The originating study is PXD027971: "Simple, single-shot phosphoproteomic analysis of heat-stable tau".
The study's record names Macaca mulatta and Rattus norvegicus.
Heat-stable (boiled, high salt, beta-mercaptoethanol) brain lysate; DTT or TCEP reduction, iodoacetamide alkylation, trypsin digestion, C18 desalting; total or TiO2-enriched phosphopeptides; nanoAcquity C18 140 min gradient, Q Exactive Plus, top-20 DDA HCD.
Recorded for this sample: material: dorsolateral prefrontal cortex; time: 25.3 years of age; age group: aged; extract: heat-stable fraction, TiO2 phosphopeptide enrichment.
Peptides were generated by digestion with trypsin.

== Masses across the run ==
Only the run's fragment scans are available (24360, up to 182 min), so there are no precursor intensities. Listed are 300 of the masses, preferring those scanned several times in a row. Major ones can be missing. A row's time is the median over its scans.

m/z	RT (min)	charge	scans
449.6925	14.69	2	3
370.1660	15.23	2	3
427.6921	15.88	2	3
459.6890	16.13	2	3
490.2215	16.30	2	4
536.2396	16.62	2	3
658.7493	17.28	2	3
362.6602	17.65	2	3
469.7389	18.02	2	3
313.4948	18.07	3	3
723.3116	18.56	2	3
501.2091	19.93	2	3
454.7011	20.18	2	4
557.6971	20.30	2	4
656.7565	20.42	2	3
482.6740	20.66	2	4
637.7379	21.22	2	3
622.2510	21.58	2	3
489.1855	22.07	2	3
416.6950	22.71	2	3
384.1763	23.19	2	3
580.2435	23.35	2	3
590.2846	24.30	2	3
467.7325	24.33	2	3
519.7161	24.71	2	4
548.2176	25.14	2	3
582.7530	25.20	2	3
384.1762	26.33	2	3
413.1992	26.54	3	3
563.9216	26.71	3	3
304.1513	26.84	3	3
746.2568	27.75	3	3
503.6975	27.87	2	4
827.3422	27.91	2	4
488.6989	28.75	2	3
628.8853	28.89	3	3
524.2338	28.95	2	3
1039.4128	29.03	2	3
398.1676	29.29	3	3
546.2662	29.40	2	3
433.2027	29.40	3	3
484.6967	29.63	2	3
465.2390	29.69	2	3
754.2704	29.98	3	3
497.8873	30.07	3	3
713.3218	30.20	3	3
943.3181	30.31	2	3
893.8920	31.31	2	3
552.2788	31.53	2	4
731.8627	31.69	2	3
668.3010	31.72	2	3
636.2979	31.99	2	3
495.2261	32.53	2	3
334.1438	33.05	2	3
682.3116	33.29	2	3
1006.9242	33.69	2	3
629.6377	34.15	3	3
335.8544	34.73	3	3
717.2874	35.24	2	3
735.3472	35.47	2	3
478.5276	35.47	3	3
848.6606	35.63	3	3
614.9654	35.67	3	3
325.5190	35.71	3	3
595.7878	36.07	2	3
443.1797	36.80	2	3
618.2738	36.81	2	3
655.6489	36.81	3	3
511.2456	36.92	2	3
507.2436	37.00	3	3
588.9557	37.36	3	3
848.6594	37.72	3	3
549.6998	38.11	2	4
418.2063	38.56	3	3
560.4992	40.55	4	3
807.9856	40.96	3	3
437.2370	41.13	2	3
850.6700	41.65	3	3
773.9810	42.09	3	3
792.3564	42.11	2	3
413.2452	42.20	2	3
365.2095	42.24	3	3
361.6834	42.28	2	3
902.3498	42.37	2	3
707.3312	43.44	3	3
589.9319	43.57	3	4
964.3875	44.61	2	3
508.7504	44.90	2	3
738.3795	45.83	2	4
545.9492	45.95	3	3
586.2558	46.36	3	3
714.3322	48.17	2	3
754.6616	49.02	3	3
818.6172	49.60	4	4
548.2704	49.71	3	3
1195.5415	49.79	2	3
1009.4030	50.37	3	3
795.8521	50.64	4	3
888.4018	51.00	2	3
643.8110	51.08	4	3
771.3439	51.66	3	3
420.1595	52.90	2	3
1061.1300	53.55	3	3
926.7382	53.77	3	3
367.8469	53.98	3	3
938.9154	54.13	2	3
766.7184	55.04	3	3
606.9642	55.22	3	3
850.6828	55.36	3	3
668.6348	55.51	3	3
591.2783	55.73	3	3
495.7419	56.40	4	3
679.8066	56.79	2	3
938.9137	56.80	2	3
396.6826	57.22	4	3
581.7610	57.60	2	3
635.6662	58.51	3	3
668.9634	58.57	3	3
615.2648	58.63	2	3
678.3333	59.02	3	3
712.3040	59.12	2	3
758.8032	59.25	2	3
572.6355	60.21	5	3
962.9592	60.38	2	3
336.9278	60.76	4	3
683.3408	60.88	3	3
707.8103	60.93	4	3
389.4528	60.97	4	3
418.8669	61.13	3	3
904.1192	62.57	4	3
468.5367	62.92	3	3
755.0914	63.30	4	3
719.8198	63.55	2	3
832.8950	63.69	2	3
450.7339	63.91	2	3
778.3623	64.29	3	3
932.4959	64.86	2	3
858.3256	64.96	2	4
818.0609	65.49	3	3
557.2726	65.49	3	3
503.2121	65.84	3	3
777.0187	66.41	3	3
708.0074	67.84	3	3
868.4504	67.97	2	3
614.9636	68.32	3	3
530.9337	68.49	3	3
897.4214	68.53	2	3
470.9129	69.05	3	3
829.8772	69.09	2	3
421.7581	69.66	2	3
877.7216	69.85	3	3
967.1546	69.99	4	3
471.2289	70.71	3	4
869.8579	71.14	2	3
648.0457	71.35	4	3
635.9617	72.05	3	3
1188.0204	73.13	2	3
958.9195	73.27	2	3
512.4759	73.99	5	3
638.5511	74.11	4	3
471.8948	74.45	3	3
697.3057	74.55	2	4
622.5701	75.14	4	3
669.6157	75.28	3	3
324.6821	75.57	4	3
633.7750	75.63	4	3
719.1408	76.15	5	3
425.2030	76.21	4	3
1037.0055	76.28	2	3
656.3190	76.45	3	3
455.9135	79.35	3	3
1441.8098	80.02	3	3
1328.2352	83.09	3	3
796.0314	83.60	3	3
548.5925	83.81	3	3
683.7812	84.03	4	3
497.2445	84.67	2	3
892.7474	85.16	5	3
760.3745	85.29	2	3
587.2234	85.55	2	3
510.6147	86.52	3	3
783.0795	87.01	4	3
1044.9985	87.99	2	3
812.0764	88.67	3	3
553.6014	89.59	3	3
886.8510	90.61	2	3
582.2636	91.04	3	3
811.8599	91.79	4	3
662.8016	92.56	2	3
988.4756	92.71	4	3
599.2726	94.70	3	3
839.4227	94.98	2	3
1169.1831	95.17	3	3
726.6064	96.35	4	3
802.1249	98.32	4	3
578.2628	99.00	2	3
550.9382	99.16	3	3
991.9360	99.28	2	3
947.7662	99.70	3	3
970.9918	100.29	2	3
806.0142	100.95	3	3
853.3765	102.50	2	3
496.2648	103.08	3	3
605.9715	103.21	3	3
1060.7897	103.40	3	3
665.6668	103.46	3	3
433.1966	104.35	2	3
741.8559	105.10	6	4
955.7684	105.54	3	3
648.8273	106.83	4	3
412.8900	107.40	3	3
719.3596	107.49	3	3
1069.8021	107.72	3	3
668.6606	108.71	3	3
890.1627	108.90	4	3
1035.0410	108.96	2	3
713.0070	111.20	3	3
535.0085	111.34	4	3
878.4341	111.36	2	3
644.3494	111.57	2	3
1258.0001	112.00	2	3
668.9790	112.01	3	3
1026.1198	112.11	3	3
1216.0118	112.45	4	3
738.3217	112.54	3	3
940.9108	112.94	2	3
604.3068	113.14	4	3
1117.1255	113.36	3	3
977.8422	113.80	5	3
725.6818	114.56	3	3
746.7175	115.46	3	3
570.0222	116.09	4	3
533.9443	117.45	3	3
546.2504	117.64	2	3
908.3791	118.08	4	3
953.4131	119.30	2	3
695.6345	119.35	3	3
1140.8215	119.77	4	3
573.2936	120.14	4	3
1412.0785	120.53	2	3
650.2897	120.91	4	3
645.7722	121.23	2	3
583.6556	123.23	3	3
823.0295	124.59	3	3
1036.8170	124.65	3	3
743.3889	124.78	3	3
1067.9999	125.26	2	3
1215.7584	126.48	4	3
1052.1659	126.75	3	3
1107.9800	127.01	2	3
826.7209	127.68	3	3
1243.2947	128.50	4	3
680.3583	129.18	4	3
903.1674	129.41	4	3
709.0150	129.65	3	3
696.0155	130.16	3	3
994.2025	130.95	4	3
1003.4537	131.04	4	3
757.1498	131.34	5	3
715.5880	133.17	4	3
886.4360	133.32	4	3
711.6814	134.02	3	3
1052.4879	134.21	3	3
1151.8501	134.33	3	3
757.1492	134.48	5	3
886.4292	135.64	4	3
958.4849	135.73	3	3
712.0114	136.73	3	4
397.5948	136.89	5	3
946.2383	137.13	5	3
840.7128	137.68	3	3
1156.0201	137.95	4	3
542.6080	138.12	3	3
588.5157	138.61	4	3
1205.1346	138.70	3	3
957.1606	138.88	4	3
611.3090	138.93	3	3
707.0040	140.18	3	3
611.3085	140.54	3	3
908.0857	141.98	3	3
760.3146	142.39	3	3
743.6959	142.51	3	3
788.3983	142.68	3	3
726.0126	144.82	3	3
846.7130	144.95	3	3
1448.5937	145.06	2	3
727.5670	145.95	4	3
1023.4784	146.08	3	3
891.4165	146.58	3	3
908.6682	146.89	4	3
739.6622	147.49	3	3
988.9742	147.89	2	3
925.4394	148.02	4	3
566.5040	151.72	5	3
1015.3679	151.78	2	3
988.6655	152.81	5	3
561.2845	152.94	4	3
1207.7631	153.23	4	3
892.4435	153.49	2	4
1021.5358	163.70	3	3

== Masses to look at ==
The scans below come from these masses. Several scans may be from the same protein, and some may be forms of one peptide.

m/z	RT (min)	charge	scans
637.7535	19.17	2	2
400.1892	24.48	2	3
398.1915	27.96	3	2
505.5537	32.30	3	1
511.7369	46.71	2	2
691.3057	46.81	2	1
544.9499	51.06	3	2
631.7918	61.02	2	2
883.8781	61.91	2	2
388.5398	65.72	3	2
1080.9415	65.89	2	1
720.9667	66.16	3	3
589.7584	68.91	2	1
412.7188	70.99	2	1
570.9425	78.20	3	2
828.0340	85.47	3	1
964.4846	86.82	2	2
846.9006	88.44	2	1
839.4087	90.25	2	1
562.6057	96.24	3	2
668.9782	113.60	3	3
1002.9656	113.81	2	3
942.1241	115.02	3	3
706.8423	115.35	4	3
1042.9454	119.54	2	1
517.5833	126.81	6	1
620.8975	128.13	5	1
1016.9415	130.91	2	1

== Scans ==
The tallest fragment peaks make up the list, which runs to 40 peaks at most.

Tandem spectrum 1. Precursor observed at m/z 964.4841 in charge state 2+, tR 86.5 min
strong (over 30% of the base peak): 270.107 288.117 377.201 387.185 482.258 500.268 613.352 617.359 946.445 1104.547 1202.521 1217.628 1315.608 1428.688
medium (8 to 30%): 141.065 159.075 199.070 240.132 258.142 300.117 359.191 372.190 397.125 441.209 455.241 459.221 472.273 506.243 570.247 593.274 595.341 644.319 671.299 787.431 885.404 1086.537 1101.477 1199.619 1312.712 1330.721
Rank 1: GTEVIIITTDTS[Phospho]PSGTKK (90%); GTEVIIITTDT[Phospho]SPSGTKK (10%)
Positional isomers that this scan does not fully resolve.
Source protein: Ankyrin repeat domain 34A (ANKRD34A, G7MG31)
Interpreted peaks (best match): y6 (617.359), y8 (885.404), y10 (1101.477), y11 (1202.521), y12 (1315.608), y13 (1428.688), b2 (159.075), b3 (288.117), b4 (387.185), b5 (500.268), b6 (613.352), y8-H3PO4 (787.431), y11-H3PO4 (1104.547), y12-H3PO4 (1217.628), y13-H3PO4 (1330.721), b2-H2O (141.065), b3-H2O (270.107), b5-H2O (482.258), b6-H2O (595.341), a4 (359.191), a5 (472.273)

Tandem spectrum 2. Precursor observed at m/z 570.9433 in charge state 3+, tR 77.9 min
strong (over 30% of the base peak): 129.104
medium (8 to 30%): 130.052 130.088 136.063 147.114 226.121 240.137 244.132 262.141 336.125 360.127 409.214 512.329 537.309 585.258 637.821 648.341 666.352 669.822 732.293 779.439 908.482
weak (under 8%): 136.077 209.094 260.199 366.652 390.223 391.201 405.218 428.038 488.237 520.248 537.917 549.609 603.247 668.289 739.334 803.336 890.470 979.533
Rank 1: [Acetyl]-SDKLDMAEIEKFDK (90%)
Source protein: Syntaxin-1B (Stx1b, A0A8I5Y9T5, Rattus norvegicus)
Interpreted peaks: y1 (147.114), y2 (262.141), y3 (409.214), y4 (537.309), y5 (666.352), y6 (779.439), y6++ (390.223), y7 (908.482), b1 (130.052), y1-H2O (129.104), y1-NH3 (130.088), y2-H2O (244.132), y3-H2O (391.201), y5-H2O (648.341), y7-H2O (890.470), internal EKF (405.218), internal EKFD (520.248)

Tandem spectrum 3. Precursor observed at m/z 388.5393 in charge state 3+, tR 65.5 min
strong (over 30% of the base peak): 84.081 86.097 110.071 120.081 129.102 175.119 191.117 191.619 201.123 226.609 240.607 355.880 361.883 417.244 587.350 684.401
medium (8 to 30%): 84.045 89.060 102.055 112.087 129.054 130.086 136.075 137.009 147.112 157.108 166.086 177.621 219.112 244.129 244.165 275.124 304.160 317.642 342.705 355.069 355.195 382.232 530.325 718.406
Rank 1: RRS[Phospho]PGLLER (99%)
Source protein: Ankyrin repeat domain 34A (ANKRD34A, G7MG31)
Interpreted peaks: y1 (175.119), y2 (304.160), y3 (417.244), y4 (530.325), y5 (587.350), y6 (684.401), y6++ (342.705), b2++ (157.108), b3++ (240.607), b5++ (317.642), b3-H3PO4 (382.232), b3-H3PO4++ (191.619), precursor-H3PO4+++ (355.880), E-H2O immonium (84.045), L/I immonium (86.097), E immonium (102.055), R-NH3 immonium (112.087)

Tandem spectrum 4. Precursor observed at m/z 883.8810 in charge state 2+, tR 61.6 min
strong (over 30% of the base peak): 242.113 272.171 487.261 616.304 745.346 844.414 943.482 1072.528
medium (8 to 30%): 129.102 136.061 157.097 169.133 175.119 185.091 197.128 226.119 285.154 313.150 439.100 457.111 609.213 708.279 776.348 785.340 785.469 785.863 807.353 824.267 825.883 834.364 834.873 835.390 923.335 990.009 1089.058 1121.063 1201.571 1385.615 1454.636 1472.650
Rank 1: VPSS[Phospho]DEEVVEEPQSR (70%); VPS[Phospho]SDEEVVEEPQSR (30%)
Positional isomers that this scan does not fully resolve.
Source protein: 182 kDa tankyrase-1-binding protein (EGK_06231, G7NDB3)
Interpreted peaks (best match): y1 (175.119), y4 (487.261), y5 (616.304), y6 (745.346), y7 (844.414), y8 (943.482), y9 (1072.528), y10 (1201.571), b2 (197.128), b7 (824.267), b8 (923.335), y12-H3PO4 (1385.615), y13-H3PO4 (1472.650), a2 (169.133), internal PS-CO (157.097), internal PS (185.091), internal PQ (226.119), internal PQS (313.150)

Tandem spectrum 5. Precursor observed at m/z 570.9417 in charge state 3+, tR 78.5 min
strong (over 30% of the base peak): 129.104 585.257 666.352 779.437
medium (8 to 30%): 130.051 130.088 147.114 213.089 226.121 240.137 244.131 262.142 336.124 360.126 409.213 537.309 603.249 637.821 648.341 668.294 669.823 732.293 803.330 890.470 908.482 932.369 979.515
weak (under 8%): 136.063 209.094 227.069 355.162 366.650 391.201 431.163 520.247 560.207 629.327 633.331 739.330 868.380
The same precursor as scan 2. The peaks in common include scan 2's b1, y1, y2, y3, y4, y5, y6 and y7.
Rank 1: [Acetyl]-SDKLDMAEIEKFDK (90%)
Source protein: Syntaxin-1B (Stx1b, A0A8I5Y9T5, Rattus norvegicus)
Interpreted peaks: y1 (147.114), y2 (262.142), y3 (409.213), y4 (537.309), y5 (666.352), y6 (779.437), y7 (908.482), y8 (979.515), b1 (130.051), y1-H2O (129.104), y1-NH3 (130.088), y2-H2O (244.131), y3-H2O (391.201), y5-H2O (648.341), y7-H2O (890.470), b2-H2O (227.069), b3-H2O (355.162), internal EKFD (520.247)

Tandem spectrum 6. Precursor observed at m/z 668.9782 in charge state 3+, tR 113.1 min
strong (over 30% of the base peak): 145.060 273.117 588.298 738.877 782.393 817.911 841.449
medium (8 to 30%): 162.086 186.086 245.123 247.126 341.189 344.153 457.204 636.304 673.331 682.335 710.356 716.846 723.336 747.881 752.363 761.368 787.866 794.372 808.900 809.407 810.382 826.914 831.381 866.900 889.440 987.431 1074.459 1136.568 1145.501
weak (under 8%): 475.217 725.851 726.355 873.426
Rank 1: SGQASPSRPES[Phospho]PRPPFDL (85%); SGQASPS[Phospho]RPESPRPPFDL (5%)
Positional isomers that this scan does not fully resolve.
Source protein: Dynamin-1 (Dnm1, P21575, Rattus norvegicus)
Interpreted peaks (best match): y2 (247.126), y5 (588.298), y7 (841.449), y13++ (787.866), y14++ (831.381), y15++ (866.900), b2 (145.060), b3 (273.117), b4 (344.153), y10-H3PO4 (1136.568), y13-H3PO4++ (738.877), y14-H3PO4++ (782.393), y15-H3PO4++ (817.911), a3 (245.123), internal GQ (186.086), internal PSR (341.189), internal PPFD (457.204), internal PRPPFD (710.356)

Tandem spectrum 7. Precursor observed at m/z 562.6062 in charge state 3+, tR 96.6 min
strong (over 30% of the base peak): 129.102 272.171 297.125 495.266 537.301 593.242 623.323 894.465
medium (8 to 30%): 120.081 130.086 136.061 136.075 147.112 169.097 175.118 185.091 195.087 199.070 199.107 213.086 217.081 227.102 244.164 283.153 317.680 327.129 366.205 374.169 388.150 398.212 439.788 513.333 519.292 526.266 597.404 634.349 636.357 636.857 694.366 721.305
Rank 1: APSLPAPPYAGAPGS[Phospho]PR (99%)
Source protein: Ankyrin repeat domain 34A (ANKRD34A, G7MG31)
Interpreted peaks: y1 (175.118), y2 (272.171), y5 (593.242), y5++ (297.125), y7 (721.305), b2 (169.097), b6 (537.301), b7 (634.349), b9 (894.465), y4-H3PO4 (398.212), y5-H3PO4 (495.266), y7-H3PO4 (623.323), y8-H3PO4 (694.366), y11-H3PO4++ (526.266), b6-H2O (519.292), internal PS (185.091), Y immonium (136.075)

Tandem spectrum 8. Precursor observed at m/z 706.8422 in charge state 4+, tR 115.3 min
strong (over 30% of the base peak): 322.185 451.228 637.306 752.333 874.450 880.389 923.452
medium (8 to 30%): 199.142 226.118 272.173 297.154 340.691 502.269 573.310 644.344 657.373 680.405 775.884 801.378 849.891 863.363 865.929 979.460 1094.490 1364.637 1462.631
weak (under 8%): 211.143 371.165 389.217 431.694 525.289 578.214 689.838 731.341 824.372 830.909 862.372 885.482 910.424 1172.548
Rank 1: VVGKPAQLGTQRS[Phospho]QEADVQDWEFR (80%); VVGKPAQLGT[Phospho]QRSQEADVQDWEFR (10%)
Positional isomers that this scan does not fully resolve.
Source protein: 182 kDa tankyrase-1-binding protein (EGK_06231, G7NDB3)
Interpreted peaks (best match): y2 (322.185), y3 (451.228), y3++ (226.118), y4 (637.306), y5 (752.333), y6 (880.389), y7 (979.460), y8 (1094.490), b2 (199.142), b7 (680.405), b16++ (865.929), y6-H2O (862.372), y6-NH3 (863.363), y6-H2O++ (431.694), y13-H3PO4++ (824.372), b17-H3PO4++ (874.450), internal PAQ (297.154)

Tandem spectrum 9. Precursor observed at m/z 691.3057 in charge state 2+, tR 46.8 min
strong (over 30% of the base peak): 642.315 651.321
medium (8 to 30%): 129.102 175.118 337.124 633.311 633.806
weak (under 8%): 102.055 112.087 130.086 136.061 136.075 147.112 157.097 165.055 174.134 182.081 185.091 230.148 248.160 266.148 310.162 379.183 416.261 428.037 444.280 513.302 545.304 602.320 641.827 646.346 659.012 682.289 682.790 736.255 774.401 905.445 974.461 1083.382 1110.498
Rank 1: RH[Oxidation]S[Phospho]MQTEQIR (98%)
Source protein: Ankyrin repeat domain 34A (ANKRD34A, G7MG31)
Interpreted peaks: y1 (175.118), y3 (416.261), y4 (545.304), y5 (646.346), y6 (774.401), y7 (905.445), b2 (310.162), b5 (736.255), y8-H3PO4 (974.461), b3-H3PO4 (379.183), precursor-H3PO4++ (642.315), precursor-H2O++ (682.289), precursor-NH3++ (682.790), E immonium (102.055), R-NH3 immonium (112.087)

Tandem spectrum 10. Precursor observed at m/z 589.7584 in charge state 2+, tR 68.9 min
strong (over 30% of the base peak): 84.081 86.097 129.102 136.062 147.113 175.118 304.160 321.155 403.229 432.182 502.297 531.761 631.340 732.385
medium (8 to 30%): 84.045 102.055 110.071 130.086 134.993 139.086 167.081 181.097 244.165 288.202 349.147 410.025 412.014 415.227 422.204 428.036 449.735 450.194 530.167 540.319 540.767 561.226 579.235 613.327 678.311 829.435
Rank 1: [Gln->pyro-Glu]-QAS[Phospho]PTEVVER (99%)
Source protein: Pumilio RNA binding family member 2 (PUM2, F7EJA6)
Interpreted peaks: y1 (175.118), y2 (304.160), y3 (403.229), y4 (502.297), y5 (631.340), y6 (732.385), y7 (829.435), y7++ (415.227), y5-H2O (613.327), y8-H3PO4++ (449.735), b4-H3PO4 (349.147), b5-H3PO4 (450.194), b5-H2O (530.167), b6-H3PO4 (579.235), b7-H3PO4 (678.311), a1 (84.045), precursor-H3PO4++ (540.767), E immonium (102.055)

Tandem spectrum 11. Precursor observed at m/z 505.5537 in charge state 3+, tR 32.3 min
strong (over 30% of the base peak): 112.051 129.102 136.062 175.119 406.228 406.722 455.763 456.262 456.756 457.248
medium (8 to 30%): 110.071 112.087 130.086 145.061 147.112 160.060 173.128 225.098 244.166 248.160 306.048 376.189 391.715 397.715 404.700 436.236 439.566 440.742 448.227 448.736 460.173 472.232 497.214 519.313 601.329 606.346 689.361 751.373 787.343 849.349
Rank 1: SSQHGGS[Phospho]STSLASTK (35%); SSQHGGSS[Phospho]TSLASTK (35%); SS[Phospho]QHGGSSTSLASTK (15%); S[Phospho]SQHGGSSTSLASTK (10%)
Positional isomers that this scan does not fully resolve.
Source protein: Serine/threonine-protein kinase DCLK1 (EGK_09235, A0A8J8YF46)
Interpreted peaks (best match): y1 (147.112), y2 (248.160), y4 (406.228), y5 (519.313), y6 (606.346), y8++ (397.715), b5 (497.214), y1-H2O (129.102), y1-NH3 (130.086), H immonium (110.071)

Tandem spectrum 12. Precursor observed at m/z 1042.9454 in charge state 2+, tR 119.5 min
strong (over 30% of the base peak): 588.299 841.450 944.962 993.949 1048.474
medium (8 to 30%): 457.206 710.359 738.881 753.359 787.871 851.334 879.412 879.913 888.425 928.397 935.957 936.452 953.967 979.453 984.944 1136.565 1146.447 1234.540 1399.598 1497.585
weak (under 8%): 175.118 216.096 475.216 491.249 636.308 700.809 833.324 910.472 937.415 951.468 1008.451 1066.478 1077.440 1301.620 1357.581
Against scan 6, this peptide measures about 79.96 Da heavier. Recurring here: that scan's y5, y7 and y13++.
Rank 1: SGQAS[Phospho]PSRPES[Phospho]PRPPFDL (75%); S[Phospho]GQASPSRPES[Phospho]PRPPFDL (15%)
Positional isomers that this scan does not fully resolve.
Source protein: Dynamin-1 (Dnm1, P21575, Rattus norvegicus)
Interpreted peaks (best match): y4 (491.249), y5 (588.299), y7 (841.450), y8 (1008.451), y10 (1234.540), y13++ (787.871), b8 (851.334), b10 (1077.440), b13 (1497.585), y8-H3PO4 (910.472), y10-H3PO4 (1136.565), y13-H3PO4++ (738.881), b8-H3PO4 (753.359), b8-H2O (833.324), b10-H3PO4 (979.453), b11-H3PO4 (1146.447), b13-H3PO4 (1399.598), b17-H3PO4++ (928.397), precursor-H3PO4++ (993.949), internal PPFD (457.206), internal PRPPFD (710.359)

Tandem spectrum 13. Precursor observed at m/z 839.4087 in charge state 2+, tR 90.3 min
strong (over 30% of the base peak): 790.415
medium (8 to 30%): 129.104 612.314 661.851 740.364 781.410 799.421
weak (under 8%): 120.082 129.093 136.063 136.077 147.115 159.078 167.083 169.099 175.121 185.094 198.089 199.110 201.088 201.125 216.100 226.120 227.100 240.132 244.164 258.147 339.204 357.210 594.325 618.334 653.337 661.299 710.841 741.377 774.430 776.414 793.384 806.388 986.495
Rank 1: KEVPAS[Phospho]PDRLWGSR (90%)
Source protein: 182 kDa tankyrase-1-binding protein (EGK_06231, G7NDB3)
Interpreted peaks: y1 (175.121), y5 (618.334), y6 (774.430), y11++ (661.299), y12++ (710.841), b2 (258.147), b3 (357.210), y11-H3PO4++ (612.314), y12-H3PO4++ (661.851), b2-H2O (240.132), b3-H2O (339.204), b6-H3PO4 (594.325), b8-H3PO4 (806.388), precursor-H3PO4++ (790.415)

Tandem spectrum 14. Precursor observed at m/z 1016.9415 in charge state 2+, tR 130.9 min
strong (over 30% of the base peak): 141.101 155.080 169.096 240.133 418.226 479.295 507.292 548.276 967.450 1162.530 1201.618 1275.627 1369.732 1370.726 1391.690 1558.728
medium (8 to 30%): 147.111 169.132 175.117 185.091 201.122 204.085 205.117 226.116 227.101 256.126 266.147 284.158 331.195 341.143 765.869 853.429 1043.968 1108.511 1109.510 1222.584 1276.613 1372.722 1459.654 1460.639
Rank 1: DLYRPLSSDDLDS[Phospho]VGDSV (90%)
Source protein: Doublecortin like kinase 1 (DCLK1, F6YFH3)
Interpreted peaks: y2 (205.117), b4 (548.276), b10 (1162.530), b11 (1275.627), b13-H3PO4 (1459.654), b14-H3PO4 (1558.728), a2 (201.122)

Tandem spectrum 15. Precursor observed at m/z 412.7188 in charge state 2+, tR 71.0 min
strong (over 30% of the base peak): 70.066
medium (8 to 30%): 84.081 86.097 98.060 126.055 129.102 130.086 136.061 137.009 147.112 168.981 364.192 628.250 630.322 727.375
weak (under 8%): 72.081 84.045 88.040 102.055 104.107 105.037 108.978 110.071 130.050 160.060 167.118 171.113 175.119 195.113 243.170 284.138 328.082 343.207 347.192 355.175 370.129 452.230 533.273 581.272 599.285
Rank 1: PPPWAEK (98%)
Source protein: Ankyrin repeat domain 34A (ANKRD34A, G7MG31)
Interpreted peaks: y1 (147.112), y3 (347.192), y4 (533.273), y5 (630.322), y6 (727.375), y6++ (364.192), b2 (195.113), y1-H2O (129.102), y1-NH3 (130.086), a2 (167.118), internal PW (284.138), internal PWA (355.175), internal PPWA (452.230), internal PPWAE (581.272), P immonium (70.066), E-H2O immonium (84.045), K-NH3 immonium (84.081), E immonium (102.055)

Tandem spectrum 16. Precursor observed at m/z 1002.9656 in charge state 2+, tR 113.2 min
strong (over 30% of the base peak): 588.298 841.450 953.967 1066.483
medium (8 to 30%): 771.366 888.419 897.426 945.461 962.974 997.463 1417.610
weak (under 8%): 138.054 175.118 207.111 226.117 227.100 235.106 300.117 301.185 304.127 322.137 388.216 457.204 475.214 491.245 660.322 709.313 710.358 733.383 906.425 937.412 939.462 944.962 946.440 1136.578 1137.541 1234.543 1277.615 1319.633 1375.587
Rank 1: SGQASPSRPES[Phospho]PRPPFDL (90%)
Source protein: Dynamin-1 (Dnm1, P21575, Rattus norvegicus)
Interpreted peaks: y4 (491.245), y5 (588.298), y7 (841.450), y10 (1234.543), b8 (771.366), b10 (997.463), b13 (1417.610), b13++ (709.313), b17++ (937.412), b11-H3PO4 (1066.483), b13-H3PO4 (1319.633), b13-H3PO4++ (660.322), b17-H3PO4++ (888.419), precursor-H3PO4++ (953.967), internal PE (227.100), internal PPFD (457.204), internal PRPPFD (710.358)

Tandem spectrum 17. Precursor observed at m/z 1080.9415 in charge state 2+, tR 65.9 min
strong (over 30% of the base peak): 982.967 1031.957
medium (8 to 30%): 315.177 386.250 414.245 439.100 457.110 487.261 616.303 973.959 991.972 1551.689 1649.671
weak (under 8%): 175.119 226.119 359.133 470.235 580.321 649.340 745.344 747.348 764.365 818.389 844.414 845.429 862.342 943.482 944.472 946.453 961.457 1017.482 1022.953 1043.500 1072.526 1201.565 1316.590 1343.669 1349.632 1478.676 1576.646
Rank 1: ASRVPS[Phospho]S[Phospho]DEEVVEEPQSR (99%)
Source protein: 182 kDa tankyrase-1-binding protein (EGK_06231, G7NDB3)
Interpreted peaks: y1 (175.119), y4 (487.261), y5 (616.303), y6 (745.344), y7 (844.414), y8 (943.482), y9 (1072.526), y10 (1201.565), y11 (1316.590), b3 (315.177), b4 (414.245), y4-NH3 (470.235), y14-H3PO4 (1649.671), b6-H3PO4 (580.321), b8-H3PO4 (862.342), b14-H3PO4 (1576.646), a4 (386.250), precursor-H3PO4++ (1031.957)

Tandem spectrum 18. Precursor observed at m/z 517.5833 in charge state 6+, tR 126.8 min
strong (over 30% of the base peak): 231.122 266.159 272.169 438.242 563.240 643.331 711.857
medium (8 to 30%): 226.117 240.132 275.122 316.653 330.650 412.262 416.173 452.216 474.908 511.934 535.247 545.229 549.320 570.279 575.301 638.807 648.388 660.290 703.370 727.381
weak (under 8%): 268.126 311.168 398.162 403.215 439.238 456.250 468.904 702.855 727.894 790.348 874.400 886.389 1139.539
Rank 1: GDKDFPPAAAQVAHQKPHASMDKHPS[Phospho]PR (60%)
Source protein: Death-associated protein 1 (DAP, H9FQM1), if the peptide is right
Interpreted peaks: y2 (272.169), b4 (416.173), b5 (563.240), b6 (660.290), b6++ (330.650), y4-H3PO4 (438.242), y5-H3PO4 (575.301), b4-H2O (398.162), b5-H2O (545.229), a5 (535.247), internal PAA (240.132), internal PAAA (311.168)

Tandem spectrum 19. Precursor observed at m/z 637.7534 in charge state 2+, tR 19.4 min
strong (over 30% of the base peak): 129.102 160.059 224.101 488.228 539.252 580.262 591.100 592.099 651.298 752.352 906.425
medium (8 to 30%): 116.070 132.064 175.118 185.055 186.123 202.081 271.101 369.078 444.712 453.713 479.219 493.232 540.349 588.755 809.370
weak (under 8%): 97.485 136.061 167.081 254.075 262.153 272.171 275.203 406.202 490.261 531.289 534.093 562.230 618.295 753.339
Rank 1: SNS[Phospho]PGTASSGSSR (99%)
Source protein: Zinc finger C2HC domain-containing protein 1A (ZC2HC1A, H9FV74)
Interpreted peaks: y1 (175.118), y2 (262.153), y4 (406.202), y5 (493.232), y6 (580.262), y7 (651.298), y8 (752.352), y9 (809.370), y10 (906.425), y10++ (453.713), b2 (202.081), b3 (369.078), y10-H2O++ (444.712), y11-H3PO4++ (488.228), b2-NH3 (185.055), b3-H3PO4 (271.101), precursor-H3PO4++ (588.755)

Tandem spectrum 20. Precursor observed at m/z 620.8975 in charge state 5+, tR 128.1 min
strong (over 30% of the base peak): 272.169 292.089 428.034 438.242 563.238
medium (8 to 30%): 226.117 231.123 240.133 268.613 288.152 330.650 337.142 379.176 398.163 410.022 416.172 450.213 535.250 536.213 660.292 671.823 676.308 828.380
Rank 1: GDKDFPPAAAQVAHQKPHASMDKHPS[Phospho]PR (90%)
Source protein: Death-associated protein 1 (DAP, H9FQM1)
Interpreted peaks: y2 (272.169), y4 (536.213), y4++ (268.613), y5++ (337.142), b4 (416.172), b5 (563.238), b6 (660.292), b6++ (330.650), b7++ (379.176), b8 (828.380), b9++ (450.213), y4-H3PO4 (438.242), y5-H3PO4++ (288.152), b4-H2O (398.163), internal PAA (240.133)

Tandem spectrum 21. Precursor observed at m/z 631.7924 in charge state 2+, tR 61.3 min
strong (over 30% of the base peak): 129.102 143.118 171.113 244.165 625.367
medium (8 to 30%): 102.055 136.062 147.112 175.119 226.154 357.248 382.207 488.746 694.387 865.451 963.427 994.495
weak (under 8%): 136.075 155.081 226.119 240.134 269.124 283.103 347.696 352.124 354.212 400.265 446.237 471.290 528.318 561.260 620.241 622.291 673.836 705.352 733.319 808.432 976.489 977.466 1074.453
Rank 1: GIEGNS[Phospho]PGNLPK (99%)
Source protein: Zinc finger C2HC domain-containing protein 1A (ZC2HC1A, H9FV74)
Interpreted peaks: y1 (147.112), y2 (244.165), y3 (357.248), y4 (471.290), y5 (528.318), y6 (625.367), y9 (963.427), b2 (171.113), y1-H2O (129.102), y2-H2O (226.154), y7-H3PO4 (694.387), y7-H3PO4++ (347.696), y8-H3PO4 (808.432), y9-H3PO4 (865.451), y10-H3PO4 (994.495), y10-H2O (1074.453), a2 (143.118), internal PG (155.081), internal PGN (269.124), internal PGNL (382.207), E immonium (102.055)

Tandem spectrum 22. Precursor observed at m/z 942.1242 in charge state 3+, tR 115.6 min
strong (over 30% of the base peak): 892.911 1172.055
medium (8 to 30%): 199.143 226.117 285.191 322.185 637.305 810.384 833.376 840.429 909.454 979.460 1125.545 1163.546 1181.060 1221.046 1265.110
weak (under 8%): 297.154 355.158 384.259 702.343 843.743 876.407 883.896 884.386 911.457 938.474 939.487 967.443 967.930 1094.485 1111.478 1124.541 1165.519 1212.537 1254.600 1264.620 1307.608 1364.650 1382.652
Rank 1: VVGKPAQLGTQRS[Phospho]QEADVQDWEFR (45%); VVGKPAQLGT[Phospho]QRSQEADVQDWEFR (45%)
Positional isomers that this scan does not fully resolve.
Source protein: 182 kDa tankyrase-1-binding protein (EGK_06231, G7NDB3)
Interpreted peaks (best match): y2 (322.185), y3++ (226.117), y4 (637.305), y7 (979.460), y8 (1094.485), y9 (1165.519), y20++ (1221.046), b2 (199.143), b4 (384.259), y16-H3PO4++ (967.443), y20-H3PO4++ (1172.055), y20-NH3++ (1212.537), y22-H3PO4++ (1264.620), precursor-H3PO4+++ (909.454), internal VGK (285.191), internal PAQ (297.154)

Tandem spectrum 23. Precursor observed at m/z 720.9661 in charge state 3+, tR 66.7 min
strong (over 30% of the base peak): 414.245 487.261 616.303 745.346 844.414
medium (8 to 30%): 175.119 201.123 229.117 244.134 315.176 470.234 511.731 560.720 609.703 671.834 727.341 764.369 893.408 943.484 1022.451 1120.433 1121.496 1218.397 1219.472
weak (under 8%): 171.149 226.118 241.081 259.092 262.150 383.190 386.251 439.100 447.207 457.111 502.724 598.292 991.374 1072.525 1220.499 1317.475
The same neutral mass as scan 17, at another charge. Recurring here: that scan's b4, y1, y4, y5, y6, y7, y8 and y9.
Rank 1: ASRVPS[Phospho]S[Phospho]DEEVVEEPQSR (98%)
Source protein: 182 kDa tankyrase-1-binding protein (EGK_06231, G7NDB3)
Interpreted peaks: y1 (175.119), y2 (262.150), y4 (487.261), y4++ (244.134), y5 (616.303), y6 (745.346), y7 (844.414), y8 (943.484), y9 (1072.525), b3 (315.176), b4 (414.245), b10 (1218.397), b10++ (609.703), b11 (1317.475), y4-NH3 (470.234), y5-H2O (598.292), y6-H2O (727.341), b10-H3PO4 (1120.433), b10-H3PO4++ (560.720), a4 (386.251), internal EV-CO (201.123), internal PQ (226.118), internal EV (229.117), internal EE-H2O (241.081), internal EE (259.092)

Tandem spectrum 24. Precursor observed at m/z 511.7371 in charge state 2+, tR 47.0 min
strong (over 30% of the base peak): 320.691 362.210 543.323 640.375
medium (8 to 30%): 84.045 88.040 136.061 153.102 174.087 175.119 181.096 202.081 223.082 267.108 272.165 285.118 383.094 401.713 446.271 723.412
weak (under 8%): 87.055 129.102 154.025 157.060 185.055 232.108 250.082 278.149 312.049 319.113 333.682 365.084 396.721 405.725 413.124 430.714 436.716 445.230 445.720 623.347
Rank 1: NST[Phospho]PPSLAR (99%)
Source protein: Zinc finger C2HC domain-containing protein 1A (ZC2HC1A, H9FV74)
Interpreted peaks: y1 (175.119), y4 (446.271), y5 (543.323), y5++ (272.165), y6 (640.375), y6++ (320.691), b2 (202.081), b3 (383.094), y6-NH3 (623.347), y7-H3PO4 (723.412), y7-H3PO4++ (362.210), y8-H3PO4++ (405.725), b2-NH3 (185.055), b3-H3PO4 (285.118), b3-H2O (365.084), a1 (87.055), a2 (174.087)

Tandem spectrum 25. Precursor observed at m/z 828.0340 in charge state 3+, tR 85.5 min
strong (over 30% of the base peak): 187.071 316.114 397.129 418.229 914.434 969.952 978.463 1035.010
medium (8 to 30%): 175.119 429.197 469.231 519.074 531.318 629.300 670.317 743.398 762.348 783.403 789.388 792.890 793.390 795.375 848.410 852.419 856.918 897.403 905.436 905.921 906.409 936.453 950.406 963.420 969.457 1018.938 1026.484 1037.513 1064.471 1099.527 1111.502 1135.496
Rank 1: DAELQDQEFGKRDS[Phospho]LGTYSSR (98%)
Source protein: 182 kDa tankyrase-1-binding protein (EGK_06231, G7NDB3)
Interpreted peaks: y1 (175.119), y6 (670.317), y7 (783.403), y8 (950.406), y15++ (905.921), y16++ (963.420), b2 (187.071), b3 (316.114), b4 (429.197), y8-H3PO4 (852.419), y14-H3PO4++ (792.890), y15-H3PO4++ (856.918), y15-NH3++ (897.403), y16-H3PO4++ (914.434), y17-H3PO4++ (978.463), y17-NH3++ (1018.938), y18-H3PO4++ (1035.010), y19-H3PO4++ (1099.527), precursor-H3PO4+++ (795.375), y14-H3PO4++ 13C (793.390)

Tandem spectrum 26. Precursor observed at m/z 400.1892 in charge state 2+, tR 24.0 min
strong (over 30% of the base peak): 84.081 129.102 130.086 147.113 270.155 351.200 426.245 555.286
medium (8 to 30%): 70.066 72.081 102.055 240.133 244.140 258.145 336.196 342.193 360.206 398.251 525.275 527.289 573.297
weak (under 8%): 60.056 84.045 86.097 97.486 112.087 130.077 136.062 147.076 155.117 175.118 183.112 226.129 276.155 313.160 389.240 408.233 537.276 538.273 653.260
Rank 1: not identified

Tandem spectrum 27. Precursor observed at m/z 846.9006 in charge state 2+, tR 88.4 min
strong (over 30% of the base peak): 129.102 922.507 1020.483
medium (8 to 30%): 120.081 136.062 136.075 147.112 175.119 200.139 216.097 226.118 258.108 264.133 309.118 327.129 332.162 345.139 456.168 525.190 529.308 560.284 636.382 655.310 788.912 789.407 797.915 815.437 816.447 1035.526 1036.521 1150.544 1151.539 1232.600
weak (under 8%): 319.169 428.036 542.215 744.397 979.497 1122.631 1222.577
Rank 1: QSQESLPGAVS[Phospho]PLSGR (90%)
Source protein: Ankyrin repeat domain 34A (ANKRD34A, G7MG31)
Interpreted peaks: y1 (175.119), y3 (319.169), y5 (529.308), y10 (1020.483), b2 (216.097), y10-H3PO4 (922.507), y12-H3PO4 (1122.631), b3-NH3 (327.129), b4-NH3 (456.168), b5-H2O (542.215), b6-H2O (655.310), precursor-H3PO4++ (797.915), internal PGA (226.118), internal QE (258.108), internal SQE (345.139)

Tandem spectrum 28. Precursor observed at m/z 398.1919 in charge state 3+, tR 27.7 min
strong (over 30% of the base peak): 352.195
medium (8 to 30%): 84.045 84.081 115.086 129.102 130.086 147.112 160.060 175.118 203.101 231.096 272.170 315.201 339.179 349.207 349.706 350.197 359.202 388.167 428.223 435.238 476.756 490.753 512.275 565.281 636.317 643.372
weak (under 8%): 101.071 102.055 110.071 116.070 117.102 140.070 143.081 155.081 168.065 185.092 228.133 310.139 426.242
Rank 1: AAT[Phospho]PEKEAPAK (99%)
Source protein: Neurofilament heavy polypeptide (NEFH, A0A5F7ZGF5)
Interpreted peaks: y1 (147.112), y3 (315.201), y6 (643.372), y8++ (435.238), b2 (143.081), y1-H2O (129.102), y1-NH3 (130.086), y9-H3PO4++ (476.756), y10-H3PO4++ (512.275), a2 (115.086), E-H2O immonium (84.045), K-NH3 immonium (84.081), E immonium (102.055)

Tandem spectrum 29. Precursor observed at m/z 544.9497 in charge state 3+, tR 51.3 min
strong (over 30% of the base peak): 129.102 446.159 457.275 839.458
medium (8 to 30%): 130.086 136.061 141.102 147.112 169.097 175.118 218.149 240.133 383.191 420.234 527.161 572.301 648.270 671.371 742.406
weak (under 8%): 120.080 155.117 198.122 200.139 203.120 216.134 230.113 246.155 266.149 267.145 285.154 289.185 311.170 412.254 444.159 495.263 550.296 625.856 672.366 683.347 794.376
Rank 1: KSS[Phospho]PSVKPAVDPAAAK (95%)
Source protein: Anamorsin (CIAPIN1, H9FXF1)
Interpreted peaks: y1 (147.112), y2 (218.149), y3 (289.185), y5 (457.275), y6 (572.301), y7 (671.371), y8 (742.406), y9 (839.458), y9++ (420.234), y13++ (625.856), b2 (216.134), b7 (794.376), y1-H2O (129.102), y1-NH3 (130.086), y2-H2O (200.139), b2-H2O (198.122), b3-H3PO4 (285.154), b6-H2O (648.270), internal PA-CO (141.102), internal PA (169.097), internal PAA (240.133), internal PAAA (311.170), internal PAVD (383.191), internal PSVK (412.254)

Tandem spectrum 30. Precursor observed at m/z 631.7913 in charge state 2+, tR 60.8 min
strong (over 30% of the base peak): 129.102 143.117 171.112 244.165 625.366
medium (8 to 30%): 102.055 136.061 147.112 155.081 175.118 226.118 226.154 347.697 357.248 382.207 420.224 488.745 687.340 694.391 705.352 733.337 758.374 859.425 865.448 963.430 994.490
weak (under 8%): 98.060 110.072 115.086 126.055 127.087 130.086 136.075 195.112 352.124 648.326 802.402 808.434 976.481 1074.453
The same precursor as scan 21. The peaks in common include scan 21's b2, y1, y2, y3, y6 and y9.
Rank 1: GIEGNS[Phospho]PGNLPK (99%)
Source protein: Zinc finger C2HC domain-containing protein 1A (ZC2HC1A, H9FV74)
Interpreted peaks: y1 (147.112), y2 (244.165), y3 (357.248), y6 (625.366), y9 (963.430), b2 (171.112), y1-H2O (129.102), y1-NH3 (130.086), y2-H2O (226.154), y7-H3PO4 (694.391), y7-H3PO4++ (347.697), y8-H3PO4 (808.434), y9-H3PO4 (865.448), y10-H3PO4 (994.490), y10-H2O (1074.453), a2 (143.117), internal PG-CO (127.087), internal PG (155.081), internal PGNL (382.207), E immonium (102.055)

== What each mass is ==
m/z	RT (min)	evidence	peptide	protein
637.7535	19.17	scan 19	SNS[Phospho]PGTASSGSSR	ZC2HC1A
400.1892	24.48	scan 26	unknown	-
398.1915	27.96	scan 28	AAT[Phospho]PEKEAPAK	NEFH
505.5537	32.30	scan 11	SSQHGGS[Phospho]STSLASTK (site uncertain)	Serine/threonine-protein kinase DCLK1 (A0A8J8YF46)
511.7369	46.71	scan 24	NST[Phospho]PPSLAR	ZC2HC1A
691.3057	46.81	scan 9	RH[Oxidation]S[Phospho]MQTEQIR	ANKRD34A
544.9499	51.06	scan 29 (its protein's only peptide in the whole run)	KSS[Phospho]PSVKPAVDPAAAK	CIAPIN1 (rests on one peptide)
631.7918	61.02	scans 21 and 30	GIEGNS[Phospho]PGNLPK	ZC2HC1A
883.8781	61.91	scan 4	VPSS[Phospho]DEEVVEEPQSR (site uncertain)	182 kDa tankyrase-1-binding protein (G7NDB3)
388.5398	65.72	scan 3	RRS[Phospho]PGLLER	ANKRD34A
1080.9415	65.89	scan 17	ASRVPS[Phospho]S[Phospho]DEEVVEEPQSR	182 kDa tankyrase-1-binding protein (G7NDB3)
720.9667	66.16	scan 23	ASRVPS[Phospho]S[Phospho]DEEVVEEPQSR	182 kDa tankyrase-1-binding protein (G7NDB3)
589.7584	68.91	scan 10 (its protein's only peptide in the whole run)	[Gln->pyro-Glu]-QAS[Phospho]PTEVVER	PUM2 (rests on one peptide)
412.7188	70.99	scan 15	PPPWAEK	ANKRD34A
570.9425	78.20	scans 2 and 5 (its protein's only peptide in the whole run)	[Acetyl]-SDKLDMAEIEKFDK	Stx1b (rests on one peptide)
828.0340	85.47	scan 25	DAELQDQEFGKRDS[Phospho]LGTYSSR	182 kDa tankyrase-1-binding protein (G7NDB3)
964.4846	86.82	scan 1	GTEVIIITTDTS[Phospho]PSGTKK (site uncertain)	ANKRD34A
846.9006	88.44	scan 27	QSQESLPGAVS[Phospho]PLSGR	ANKRD34A
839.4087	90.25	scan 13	KEVPAS[Phospho]PDRLWGSR	182 kDa tankyrase-1-binding protein (G7NDB3)
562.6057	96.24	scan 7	APSLPAPPYAGAPGS[Phospho]PR	ANKRD34A
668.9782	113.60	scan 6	SGQASPSRPES[Phospho]PRPPFDL (site uncertain)	Dnm1
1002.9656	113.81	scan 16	SGQASPSRPES[Phospho]PRPPFDL	Dnm1
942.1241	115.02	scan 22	VVGKPAQLGTQRS[Phospho]QEADVQDWEFR (site uncertain)	182 kDa tankyrase-1-binding protein (G7NDB3)
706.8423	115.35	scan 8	VVGKPAQLGTQRS[Phospho]QEADVQDWEFR (site uncertain)	182 kDa tankyrase-1-binding protein (G7NDB3)
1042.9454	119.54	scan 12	SGQAS[Phospho]PSRPES[Phospho]PRPPFDL (site uncertain)	Dnm1
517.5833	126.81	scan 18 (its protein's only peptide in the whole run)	GDKDFPPAAAQVAHQKPHASMDKHPS[Phospho]PR (uncertain)	DAP, if the peptide is right (rests on one peptide)
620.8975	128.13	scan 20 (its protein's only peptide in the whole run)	GDKDFPPAAAQVAHQKPHASMDKHPS[Phospho]PR	DAP (rests on one peptide)
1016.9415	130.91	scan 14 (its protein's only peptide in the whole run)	DLYRPLSSDDLDS[Phospho]VGDSV	DCLK1 (rests on one peptide)

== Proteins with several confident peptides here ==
- Scans 1, 3, 7, 9, 15 and 27: 6 peptides of Ankyrin repeat domain 34A (ANKRD34A, G7MG31). These scans cover residues 138-155, 298-304, 382-406, 447-463 and 471-480 of its 496 residues.
- Scans 4, 8, 13, 17, 22, 23 and 25: 5 peptides of 182 kDa tankyrase-1-binding protein (EGK_06231, G7NDB3). These scans cover residues 173-186, 826-849, 861-881 and 1617-1634 of its 1731 residues.
- Scans 19, 21, 24 and 30: 3 peptides of Zinc finger C2HC domain-containing protein 1A (ZC2HC1A, H9FV74). These scans cover residues 176-188, 241-249 and 286-297 of its 324 residues.